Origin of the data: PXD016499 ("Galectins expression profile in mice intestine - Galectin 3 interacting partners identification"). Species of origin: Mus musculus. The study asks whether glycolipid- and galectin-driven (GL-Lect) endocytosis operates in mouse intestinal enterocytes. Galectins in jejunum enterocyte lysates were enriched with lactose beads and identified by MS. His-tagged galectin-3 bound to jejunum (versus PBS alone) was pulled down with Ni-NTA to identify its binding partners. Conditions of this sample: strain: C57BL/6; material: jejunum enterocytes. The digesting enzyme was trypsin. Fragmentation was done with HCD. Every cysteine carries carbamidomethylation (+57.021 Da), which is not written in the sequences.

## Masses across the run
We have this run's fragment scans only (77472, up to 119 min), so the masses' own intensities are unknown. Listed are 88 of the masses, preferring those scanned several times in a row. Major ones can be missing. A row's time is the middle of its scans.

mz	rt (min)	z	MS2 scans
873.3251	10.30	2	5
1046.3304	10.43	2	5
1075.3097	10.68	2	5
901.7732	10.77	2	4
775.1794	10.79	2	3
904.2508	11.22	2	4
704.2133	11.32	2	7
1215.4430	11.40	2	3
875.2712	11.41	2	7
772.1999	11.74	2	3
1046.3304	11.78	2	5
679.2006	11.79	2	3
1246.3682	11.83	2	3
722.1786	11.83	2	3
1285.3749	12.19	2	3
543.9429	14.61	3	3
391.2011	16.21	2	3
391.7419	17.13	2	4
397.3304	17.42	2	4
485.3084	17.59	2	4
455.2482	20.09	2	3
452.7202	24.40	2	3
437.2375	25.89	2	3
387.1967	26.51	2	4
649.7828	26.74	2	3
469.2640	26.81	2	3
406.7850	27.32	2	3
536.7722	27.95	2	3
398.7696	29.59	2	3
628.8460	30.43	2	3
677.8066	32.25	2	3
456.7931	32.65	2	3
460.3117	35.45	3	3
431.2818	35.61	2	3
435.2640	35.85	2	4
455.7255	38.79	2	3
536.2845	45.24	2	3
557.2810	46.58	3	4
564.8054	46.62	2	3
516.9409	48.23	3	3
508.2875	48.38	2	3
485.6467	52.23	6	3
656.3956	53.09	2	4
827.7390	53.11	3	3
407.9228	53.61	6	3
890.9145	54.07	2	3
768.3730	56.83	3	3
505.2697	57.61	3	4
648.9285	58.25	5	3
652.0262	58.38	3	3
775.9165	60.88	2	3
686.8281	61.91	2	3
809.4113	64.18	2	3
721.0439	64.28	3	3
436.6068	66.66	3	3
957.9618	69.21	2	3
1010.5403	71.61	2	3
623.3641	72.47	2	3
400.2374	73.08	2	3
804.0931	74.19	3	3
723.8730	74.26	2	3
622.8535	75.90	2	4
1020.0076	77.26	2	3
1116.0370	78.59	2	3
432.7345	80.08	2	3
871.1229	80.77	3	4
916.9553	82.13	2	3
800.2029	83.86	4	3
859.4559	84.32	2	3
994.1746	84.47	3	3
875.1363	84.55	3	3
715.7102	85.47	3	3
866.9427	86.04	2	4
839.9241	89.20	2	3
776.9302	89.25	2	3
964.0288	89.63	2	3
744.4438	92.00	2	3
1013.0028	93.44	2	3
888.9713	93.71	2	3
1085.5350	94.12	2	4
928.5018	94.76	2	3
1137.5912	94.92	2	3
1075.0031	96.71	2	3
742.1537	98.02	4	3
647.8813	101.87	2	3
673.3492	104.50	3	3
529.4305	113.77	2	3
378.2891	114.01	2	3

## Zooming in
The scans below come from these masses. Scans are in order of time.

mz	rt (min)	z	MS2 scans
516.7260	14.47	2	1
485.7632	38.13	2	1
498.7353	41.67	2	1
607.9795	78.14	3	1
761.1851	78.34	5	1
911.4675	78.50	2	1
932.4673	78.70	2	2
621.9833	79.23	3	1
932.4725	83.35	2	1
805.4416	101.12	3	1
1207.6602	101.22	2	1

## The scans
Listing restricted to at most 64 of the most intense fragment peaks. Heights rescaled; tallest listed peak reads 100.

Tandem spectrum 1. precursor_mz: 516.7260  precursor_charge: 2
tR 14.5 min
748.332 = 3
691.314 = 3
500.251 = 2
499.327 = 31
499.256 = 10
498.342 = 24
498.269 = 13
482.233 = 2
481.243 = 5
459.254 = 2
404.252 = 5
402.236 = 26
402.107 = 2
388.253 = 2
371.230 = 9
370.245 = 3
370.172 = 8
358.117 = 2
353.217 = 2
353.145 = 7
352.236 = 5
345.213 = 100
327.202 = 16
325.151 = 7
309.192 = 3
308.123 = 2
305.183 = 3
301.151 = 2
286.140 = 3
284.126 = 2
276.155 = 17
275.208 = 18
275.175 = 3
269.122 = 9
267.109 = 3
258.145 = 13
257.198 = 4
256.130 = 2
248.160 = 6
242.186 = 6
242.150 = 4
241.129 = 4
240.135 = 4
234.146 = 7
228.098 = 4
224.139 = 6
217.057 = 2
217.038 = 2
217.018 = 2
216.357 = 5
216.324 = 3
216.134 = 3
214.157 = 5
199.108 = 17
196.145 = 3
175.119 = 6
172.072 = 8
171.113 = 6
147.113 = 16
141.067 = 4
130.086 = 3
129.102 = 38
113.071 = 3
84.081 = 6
Call: (+26.02)-GGSGGGGGGSSGGR
P(correct): 40%
Other candidates: none in contention
Peak labels: 175.119 y(1), 691.314 y(9), 748.332 y(10), 141.067 b(2), 228.098 b(3), 267.109 b(4)-H2O, 113.071 a(2)

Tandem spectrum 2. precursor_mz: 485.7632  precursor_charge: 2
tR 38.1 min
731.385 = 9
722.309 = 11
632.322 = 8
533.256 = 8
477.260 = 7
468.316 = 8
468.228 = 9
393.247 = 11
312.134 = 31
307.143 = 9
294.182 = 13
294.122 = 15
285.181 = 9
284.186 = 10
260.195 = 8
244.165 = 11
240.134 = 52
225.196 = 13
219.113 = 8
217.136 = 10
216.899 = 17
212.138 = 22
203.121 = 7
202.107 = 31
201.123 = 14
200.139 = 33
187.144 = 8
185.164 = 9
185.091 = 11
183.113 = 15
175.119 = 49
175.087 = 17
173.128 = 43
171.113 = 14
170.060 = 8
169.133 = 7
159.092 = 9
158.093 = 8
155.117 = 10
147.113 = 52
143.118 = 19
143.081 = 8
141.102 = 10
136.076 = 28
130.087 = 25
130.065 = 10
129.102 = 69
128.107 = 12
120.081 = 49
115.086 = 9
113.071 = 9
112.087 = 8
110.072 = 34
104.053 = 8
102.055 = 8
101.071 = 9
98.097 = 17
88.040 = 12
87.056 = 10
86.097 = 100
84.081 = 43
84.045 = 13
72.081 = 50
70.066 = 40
Call: (+26.02)-VNVVEQEK
P(correct): 65%
Other candidates: none in contention
Peak labels: 147.113 y(1), 533.256 y(4), 632.322 y(5), 240.134 b(2), 129.102 y(1)-H2O, 130.087 y(1)-NH3, 98.097 a(1), 212.138 a(2), 72.081 immonium V, 84.045 immonium E-H2O, 84.081 immonium K-NH3, 87.056 immonium N, 101.071 immonium Q, 102.055 immonium E

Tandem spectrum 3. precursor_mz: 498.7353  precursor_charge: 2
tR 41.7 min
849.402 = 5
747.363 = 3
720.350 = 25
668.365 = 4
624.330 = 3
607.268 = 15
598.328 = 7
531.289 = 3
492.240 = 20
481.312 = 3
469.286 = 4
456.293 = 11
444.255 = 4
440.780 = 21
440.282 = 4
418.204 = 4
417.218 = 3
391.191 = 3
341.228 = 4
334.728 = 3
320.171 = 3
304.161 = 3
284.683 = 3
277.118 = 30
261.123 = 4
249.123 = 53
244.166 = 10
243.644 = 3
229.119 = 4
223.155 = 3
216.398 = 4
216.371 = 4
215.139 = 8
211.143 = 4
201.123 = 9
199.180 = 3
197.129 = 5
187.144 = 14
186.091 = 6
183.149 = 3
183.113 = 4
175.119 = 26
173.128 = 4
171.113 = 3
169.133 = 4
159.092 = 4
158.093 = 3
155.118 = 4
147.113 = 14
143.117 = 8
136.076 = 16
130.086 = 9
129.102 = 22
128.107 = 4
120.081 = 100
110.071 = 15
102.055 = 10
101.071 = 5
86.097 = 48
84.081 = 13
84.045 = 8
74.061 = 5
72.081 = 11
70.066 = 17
Call: FELDTSER
P(correct): 99%
Other candidates: none in contention
Peak labels: 175.119 y(1), 304.161 y(2), 391.191 y(3), 492.240 y(4), 607.268 y(5), 720.350 y(6), 277.118 b(2), 158.093 y(1)-NH3, 249.123 a(2), 201.123 internal-LD-CO, 229.119 internal-LD, 74.061 immonium T, 84.045 immonium E-H2O, 86.097 immonium L/I, 102.055 immonium E, 120.081 immonium F

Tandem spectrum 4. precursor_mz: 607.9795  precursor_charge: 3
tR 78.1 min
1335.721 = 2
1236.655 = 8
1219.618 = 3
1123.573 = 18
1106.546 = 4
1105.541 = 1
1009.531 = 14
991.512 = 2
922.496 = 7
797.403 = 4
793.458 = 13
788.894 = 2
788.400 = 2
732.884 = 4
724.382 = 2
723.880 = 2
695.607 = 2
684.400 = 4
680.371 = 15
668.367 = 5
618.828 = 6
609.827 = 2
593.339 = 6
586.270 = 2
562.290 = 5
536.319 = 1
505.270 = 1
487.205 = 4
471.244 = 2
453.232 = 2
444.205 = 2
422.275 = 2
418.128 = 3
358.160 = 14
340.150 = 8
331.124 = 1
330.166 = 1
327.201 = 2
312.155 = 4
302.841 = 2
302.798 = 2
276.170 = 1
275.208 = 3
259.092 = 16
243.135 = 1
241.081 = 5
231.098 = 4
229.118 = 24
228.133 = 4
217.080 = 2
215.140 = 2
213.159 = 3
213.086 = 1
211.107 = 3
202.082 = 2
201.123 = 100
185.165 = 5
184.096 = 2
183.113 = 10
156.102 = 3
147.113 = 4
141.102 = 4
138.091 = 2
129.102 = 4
Call: DLEEVLNSELSGNFKK
P(correct): 99%
Other candidates: none in contention
Peak labels: 147.113 y(1), 275.208 y(2), 422.275 y(3), 536.319 y(4), 593.339 y(5), 680.371 y(6), 793.458 y(7), 922.496 y(8), 1009.531 y(9), 505.270 y(9)^2, 1123.573 y(10), 562.290 y(10)^2, 1236.655 y(11), 618.828 y(11)^2, 1335.721 y(12), 668.367 y(12)^2, 732.884 y(13)^2, 797.403 y(14)^2, 229.118 b(2), 358.160 b(3), 487.205 b(4), 586.270 b(5), 129.102 y(1)-H2O, 991.512 y(9)-H2O, 1106.546 y(10)-NH3, 1219.618 y(11)-NH3, 609.827 y(11)-H2O^2, 723.880 y(13)-H2O^2, 724.382 y(13)-NH3^2, 788.400 y(14)-H2O^2, 788.894 y(14)-NH3^2, 211.107 b(2)-H2O, 340.150 b(3)-H2O, 201.123 a(2), 330.166 a(3), 185.165 internal-VL-CO, 202.082 internal-NS, 213.159 internal-VL, 215.140 internal-LE-CO, 217.080 internal-SE, 228.133 internal-LN, 231.098 internal-EE-CO, 241.081 internal-EE-H2O, 243.135 internal-LE, 259.092 internal-EE, 276.170 internal-FK, 327.201 internal-VLN, 331.124 internal-NSE, 444.205 internal-LNSE, 471.244 internal-LEEV

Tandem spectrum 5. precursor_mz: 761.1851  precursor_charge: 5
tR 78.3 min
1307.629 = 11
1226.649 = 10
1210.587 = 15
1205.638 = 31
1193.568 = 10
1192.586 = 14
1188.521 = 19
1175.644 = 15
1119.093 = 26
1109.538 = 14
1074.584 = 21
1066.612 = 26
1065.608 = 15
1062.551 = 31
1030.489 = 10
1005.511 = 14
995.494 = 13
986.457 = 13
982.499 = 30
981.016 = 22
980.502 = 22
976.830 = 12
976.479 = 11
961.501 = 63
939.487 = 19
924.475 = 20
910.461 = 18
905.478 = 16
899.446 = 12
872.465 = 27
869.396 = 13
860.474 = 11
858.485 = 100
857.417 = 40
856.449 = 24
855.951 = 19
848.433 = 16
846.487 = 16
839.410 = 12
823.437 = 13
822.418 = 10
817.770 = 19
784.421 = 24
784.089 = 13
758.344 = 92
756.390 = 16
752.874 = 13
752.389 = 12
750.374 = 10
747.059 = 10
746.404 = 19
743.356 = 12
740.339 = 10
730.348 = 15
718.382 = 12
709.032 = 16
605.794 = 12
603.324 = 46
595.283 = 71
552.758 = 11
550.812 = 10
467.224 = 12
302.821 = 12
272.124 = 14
Call: HTLDQYVESDYTLLYLHHGLTSDNKPSLSWLR
P(correct): 99%
Other candidates: none in contention
Peak labels: 858.485 y(7), 550.812 y(9)^2, 855.951 y(15)^2, 924.475 y(16)^2, 981.016 y(17)^2, 1062.551 y(18)^2, 1119.093 y(19)^2, 746.404 y(19)^3, 1175.644 y(20)^2, 784.089 y(20)^3, 817.770 y(21)^3, 910.461 y(23)^3, 939.487 y(24)^3, 982.499 y(25)^3, 467.224 b(4), 595.283 b(5), 758.344 b(6), 857.417 b(7), 986.457 b(8), 1188.521 b(10), 740.339 b(6)-H2O, 839.410 b(7)-H2O, 730.348 a(6), 784.421 y(20)^3 M+1, 856.449 y(15)^2 M+1

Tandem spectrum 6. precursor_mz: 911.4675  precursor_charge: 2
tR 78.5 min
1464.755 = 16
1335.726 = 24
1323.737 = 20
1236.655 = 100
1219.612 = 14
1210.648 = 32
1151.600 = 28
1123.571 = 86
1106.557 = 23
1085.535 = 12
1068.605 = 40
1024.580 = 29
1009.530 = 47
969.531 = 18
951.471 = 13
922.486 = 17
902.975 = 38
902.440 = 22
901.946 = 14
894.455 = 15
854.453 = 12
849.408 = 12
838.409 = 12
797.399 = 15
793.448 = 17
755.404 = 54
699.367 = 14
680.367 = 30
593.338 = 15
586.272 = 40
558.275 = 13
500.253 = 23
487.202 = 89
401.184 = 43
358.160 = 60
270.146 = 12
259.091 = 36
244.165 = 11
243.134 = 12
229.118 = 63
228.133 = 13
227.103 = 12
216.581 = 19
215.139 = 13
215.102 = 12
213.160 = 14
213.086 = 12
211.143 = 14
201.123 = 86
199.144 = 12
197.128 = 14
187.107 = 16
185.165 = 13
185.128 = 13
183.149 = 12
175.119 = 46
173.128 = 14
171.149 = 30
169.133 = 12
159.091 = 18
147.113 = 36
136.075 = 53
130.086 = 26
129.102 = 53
Same neutral mass as scan 4, at another charge and at about the same time. Recurring here: that scan's y(6), y(7), y(8), y(9), y(10), y(11), y(12) and y(14)^2.
Call: DLEEVLNSELSGNFKK
P(correct): 99%
Other candidates: none in contention
Peak labels: 147.113 y(1), 593.338 y(5), 680.367 y(6), 793.448 y(7), 922.486 y(8), 1009.530 y(9), 1123.571 y(10), 1236.655 y(11), 1335.726 y(12), 1464.755 y(13), 797.399 y(14)^2, 229.118 b(2), 358.160 b(3), 487.202 b(4), 586.272 b(5), 838.409 b(15)^2, 129.102 y(1)-H2O, 130.086 y(1)-NH3, 1106.557 y(10)-NH3, 201.123 a(2), 558.275 a(5), 185.165 internal-VL-CO, 213.160 internal-VL, 215.139 internal-LE-CO, 228.133 internal-LN, 243.134 internal-LE, 259.091 internal-EE

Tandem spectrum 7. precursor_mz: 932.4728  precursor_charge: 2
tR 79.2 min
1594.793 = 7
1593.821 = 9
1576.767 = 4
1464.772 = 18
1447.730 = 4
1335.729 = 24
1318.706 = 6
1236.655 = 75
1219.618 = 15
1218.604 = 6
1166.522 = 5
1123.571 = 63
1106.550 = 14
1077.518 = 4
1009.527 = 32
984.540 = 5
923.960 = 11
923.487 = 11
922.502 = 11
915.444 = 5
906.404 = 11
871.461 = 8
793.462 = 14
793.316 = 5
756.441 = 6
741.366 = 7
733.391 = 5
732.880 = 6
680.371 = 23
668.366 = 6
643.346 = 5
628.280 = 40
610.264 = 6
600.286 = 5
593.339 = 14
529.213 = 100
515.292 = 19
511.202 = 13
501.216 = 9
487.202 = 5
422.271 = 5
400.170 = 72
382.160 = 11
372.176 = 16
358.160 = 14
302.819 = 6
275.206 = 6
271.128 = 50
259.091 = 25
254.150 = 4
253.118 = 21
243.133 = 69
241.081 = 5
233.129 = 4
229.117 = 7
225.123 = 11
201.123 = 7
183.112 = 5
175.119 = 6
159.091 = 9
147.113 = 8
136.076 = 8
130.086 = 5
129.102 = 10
Relative to scan 6, the neutral mass is about 42.01 Da heavier. The peaks in common include scan 6's y(6), y(7), y(8), y(9), y(10), y(11), y(12) and y(13). Moved by the same mass: that scan's b(2) to 271.128, b(3) to 400.170, b(4) to 529.213, b(5) to 628.280.
Call: (+42.01)-DLEEVLNSELSGNFKK
P(correct): 80%
Other candidates: none in contention
Peak labels: 147.113 y(1), 275.206 y(2), 422.271 y(3), 593.339 y(5), 680.371 y(6), 793.462 y(7), 922.502 y(8), 1009.527 y(9), 1123.571 y(10), 1236.655 y(11), 1335.729 y(12), 668.366 y(12)^2, 1464.772 y(13), 732.880 y(13)^2, 1593.821 y(14), 271.128 b(2), 400.170 b(3), 529.213 b(4), 628.280 b(5), 741.366 b(6), 129.102 y(1)-H2O, 130.086 y(1)-NH3, 1106.550 y(10)-NH3, 1219.618 y(11)-NH3, 1318.706 y(12)-NH3, 1447.730 y(13)-NH3, 1576.767 y(14)-NH3, 253.118 b(2)-H2O, 382.160 b(3)-H2O, 511.202 b(4)-H2O, 610.264 b(5)-H2O, 243.133 a(2), 372.176 a(3), 501.216 a(4), 600.286 a(5), 923.960 p-NH3^2, 183.112 internal-LS-H2O, 201.123 internal-LS, 229.117 internal-EV, 241.081 internal-EE-H2O, 259.091 internal-EE, 358.160 internal-EEV

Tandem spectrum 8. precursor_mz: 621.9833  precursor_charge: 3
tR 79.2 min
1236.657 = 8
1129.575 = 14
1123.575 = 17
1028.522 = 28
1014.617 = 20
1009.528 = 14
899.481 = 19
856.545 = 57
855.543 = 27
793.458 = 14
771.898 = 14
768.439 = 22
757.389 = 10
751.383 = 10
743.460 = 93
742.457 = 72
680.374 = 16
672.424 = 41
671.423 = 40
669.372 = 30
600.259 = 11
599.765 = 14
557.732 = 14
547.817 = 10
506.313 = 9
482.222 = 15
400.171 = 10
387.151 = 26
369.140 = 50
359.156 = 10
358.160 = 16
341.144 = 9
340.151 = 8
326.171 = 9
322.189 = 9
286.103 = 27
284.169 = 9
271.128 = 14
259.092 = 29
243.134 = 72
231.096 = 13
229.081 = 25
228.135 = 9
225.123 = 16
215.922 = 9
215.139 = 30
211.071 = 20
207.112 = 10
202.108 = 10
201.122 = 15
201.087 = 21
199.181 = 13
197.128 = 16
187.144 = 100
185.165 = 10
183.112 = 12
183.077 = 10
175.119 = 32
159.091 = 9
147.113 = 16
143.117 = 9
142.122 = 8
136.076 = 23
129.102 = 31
Call: (+42.01)-DLEEVLNSELSGNFKK
P(correct): 30%
Other candidates: none in contention
Peak labels: 147.113 y(1), 680.374 y(6), 793.458 y(7), 1009.528 y(9), 1123.575 y(10), 1236.657 y(11), 271.128 b(2), 400.171 b(3), 129.102 y(1)-H2O, 243.134 a(2)

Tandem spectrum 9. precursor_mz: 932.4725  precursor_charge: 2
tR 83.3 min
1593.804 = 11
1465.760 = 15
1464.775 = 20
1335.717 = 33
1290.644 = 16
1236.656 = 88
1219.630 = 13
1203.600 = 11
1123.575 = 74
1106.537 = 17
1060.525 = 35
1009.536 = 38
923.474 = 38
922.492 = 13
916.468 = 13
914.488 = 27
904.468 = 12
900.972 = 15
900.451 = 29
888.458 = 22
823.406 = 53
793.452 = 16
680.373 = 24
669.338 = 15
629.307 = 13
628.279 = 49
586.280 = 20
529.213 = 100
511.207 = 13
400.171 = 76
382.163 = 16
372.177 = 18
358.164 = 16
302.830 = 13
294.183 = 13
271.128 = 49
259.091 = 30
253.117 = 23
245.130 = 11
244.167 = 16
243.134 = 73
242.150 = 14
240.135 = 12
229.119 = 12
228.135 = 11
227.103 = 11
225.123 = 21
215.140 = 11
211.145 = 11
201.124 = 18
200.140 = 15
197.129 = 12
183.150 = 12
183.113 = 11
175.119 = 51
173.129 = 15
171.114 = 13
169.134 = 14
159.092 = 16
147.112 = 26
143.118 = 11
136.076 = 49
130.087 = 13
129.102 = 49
Against scan 6, this peptide measures about 42.01 Da heavier. Shared peaks include that scan's y(6), y(7), y(8), y(9), y(10), y(11), y(12) and y(13). Moved by the same mass: scan 6's b(2) to 271.128, b(3) to 400.171, b(4) to 529.213, b(5) to 628.279.
Call: (+42.01)-DLEEVLNSELSGNFKK
P(correct): 80%
Other candidates: none in contention
Peak labels: 147.112 y(1), 680.373 y(6), 793.452 y(7), 922.492 y(8), 1009.536 y(9), 1123.575 y(10), 1236.656 y(11), 1335.717 y(12), 1464.775 y(13), 1593.804 y(14), 271.128 b(2), 400.171 b(3), 529.213 b(4), 628.279 b(5), 129.102 y(1)-H2O, 130.087 y(1)-NH3, 1106.537 y(10)-NH3, 1219.630 y(11)-NH3, 253.117 b(2)-H2O, 382.163 b(3)-H2O, 511.207 b(4)-H2O, 243.134 a(2), 372.177 a(3), 923.474 p-H2O^2, 173.129 internal-LS-CO, 183.113 internal-LS-H2O, 200.140 internal-LN-CO, 201.124 internal-LS, 228.135 internal-LN, 229.119 internal-EV, 259.091 internal-EE

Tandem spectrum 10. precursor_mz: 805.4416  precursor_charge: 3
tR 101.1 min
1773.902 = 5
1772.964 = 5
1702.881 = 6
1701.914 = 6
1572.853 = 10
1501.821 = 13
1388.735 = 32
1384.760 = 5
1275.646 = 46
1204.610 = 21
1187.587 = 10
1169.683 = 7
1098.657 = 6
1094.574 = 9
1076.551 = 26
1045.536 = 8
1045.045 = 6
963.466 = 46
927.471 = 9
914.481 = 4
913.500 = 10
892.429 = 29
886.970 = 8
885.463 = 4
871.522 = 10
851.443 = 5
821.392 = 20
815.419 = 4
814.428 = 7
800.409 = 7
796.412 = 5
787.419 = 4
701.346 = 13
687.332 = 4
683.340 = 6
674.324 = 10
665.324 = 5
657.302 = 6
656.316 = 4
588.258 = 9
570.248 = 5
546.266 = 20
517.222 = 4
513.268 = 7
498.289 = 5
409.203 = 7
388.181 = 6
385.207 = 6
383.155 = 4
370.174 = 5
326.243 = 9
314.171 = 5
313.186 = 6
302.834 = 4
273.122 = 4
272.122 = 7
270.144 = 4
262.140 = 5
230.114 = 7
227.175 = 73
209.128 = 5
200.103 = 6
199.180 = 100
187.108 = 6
Call: LIVSTQAEALLAQLAAFQHFDK
P(correct): 99%
Other candidates: none in contention
Peak labels: 262.140 y(2), 409.203 y(3), 546.266 y(4), 674.324 y(5), 821.392 y(6), 892.429 y(7), 963.466 y(8), 1076.551 y(9), 1204.610 y(10), 1275.646 y(11), 1388.735 y(12), 1501.821 y(13), 1572.853 y(14), 851.443 y(15)^2, 886.970 y(16)^2, 1045.045 y(19)^2, 1094.574 y(20)^2, 227.175 b(2), 326.243 b(3), 913.500 b(9), 656.316 y(5)-H2O, 657.302 y(5)-NH3, 1187.587 y(10)-NH3, 199.180 a(2), 187.108 internal-VS, 200.103 internal-QA, 230.114 internal-TQ, 272.122 internal-AEA, 313.186 internal-LAQ, 314.171 internal-EAL, 385.207 internal-AEAL, 388.181 internal-STQA

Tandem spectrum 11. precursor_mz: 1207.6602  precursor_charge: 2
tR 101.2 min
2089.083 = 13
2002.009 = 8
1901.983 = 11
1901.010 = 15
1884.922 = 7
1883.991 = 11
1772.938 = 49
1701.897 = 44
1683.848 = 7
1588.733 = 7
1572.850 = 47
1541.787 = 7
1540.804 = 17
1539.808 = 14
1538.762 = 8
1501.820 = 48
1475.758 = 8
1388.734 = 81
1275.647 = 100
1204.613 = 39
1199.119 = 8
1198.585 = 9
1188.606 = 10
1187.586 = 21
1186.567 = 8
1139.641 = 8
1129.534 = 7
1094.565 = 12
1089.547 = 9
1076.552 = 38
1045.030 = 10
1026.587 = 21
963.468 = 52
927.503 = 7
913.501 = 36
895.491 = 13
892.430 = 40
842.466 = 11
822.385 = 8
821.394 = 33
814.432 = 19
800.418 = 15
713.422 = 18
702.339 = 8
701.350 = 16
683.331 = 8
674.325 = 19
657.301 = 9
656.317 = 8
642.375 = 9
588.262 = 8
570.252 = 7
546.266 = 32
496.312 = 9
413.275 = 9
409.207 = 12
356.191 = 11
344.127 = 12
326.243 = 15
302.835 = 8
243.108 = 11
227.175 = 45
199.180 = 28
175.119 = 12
The same neutral mass as scan 10, in a different charge state and at about the same time. Shared peaks include that scan's y(9), y(10), y(11), y(12), y(13), y(14), y(19)^2 and y(20)^2.
Call: LIVSTQAEALLAQLAAFQHFDK
P(correct): 99%
Other candidates: none in contention
Peak labels: 409.207 y(3), 546.266 y(4), 674.325 y(5), 821.394 y(6), 892.430 y(7), 963.468 y(8), 1076.552 y(9), 1204.613 y(10), 1275.647 y(11), 1388.734 y(12), 1501.820 y(13), 1572.850 y(14), 1701.897 y(15), 1772.938 y(16), 1901.010 y(17), 2002.009 y(18), 2089.083 y(19), 1045.030 y(19)^2, 1094.565 y(20)^2, 227.175 b(2), 326.243 b(3), 413.275 b(4), 642.375 b(6), 713.422 b(7), 842.466 b(8), 913.501 b(9), 1026.587 b(10), 656.317 y(5)-H2O, 657.301 y(5)-NH3, 1187.586 y(10)-NH3, 1883.991 y(17)-NH3, 496.312 b(5)-H2O, 895.491 b(9)-H2O, 199.180 a(2)

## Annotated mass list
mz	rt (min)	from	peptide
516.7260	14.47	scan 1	(+26.02)-GGSGGGGGGSSGGR (only a guess)
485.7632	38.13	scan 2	(+26.02)-VNVVEQEK (uncertain)
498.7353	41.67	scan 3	FELDTSER
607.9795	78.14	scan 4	DLEEVLNSELSGNFKK
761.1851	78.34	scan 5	HTLDQYVESDYTLLYLHHGLTSDNKPSLSWLR
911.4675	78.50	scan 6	DLEEVLNSELSGNFKK
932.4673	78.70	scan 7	(+42.01)-DLEEVLNSELSGNFKK (uncertain)
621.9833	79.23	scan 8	(+42.01)-DLEEVLNSELSGNFKK (only a guess)
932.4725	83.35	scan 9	(+42.01)-DLEEVLNSELSGNFKK (uncertain)
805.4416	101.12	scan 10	LIVSTQAEALLAQLAAFQHFDK
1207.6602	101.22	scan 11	LIVSTQAEALLAQLAAFQHFDK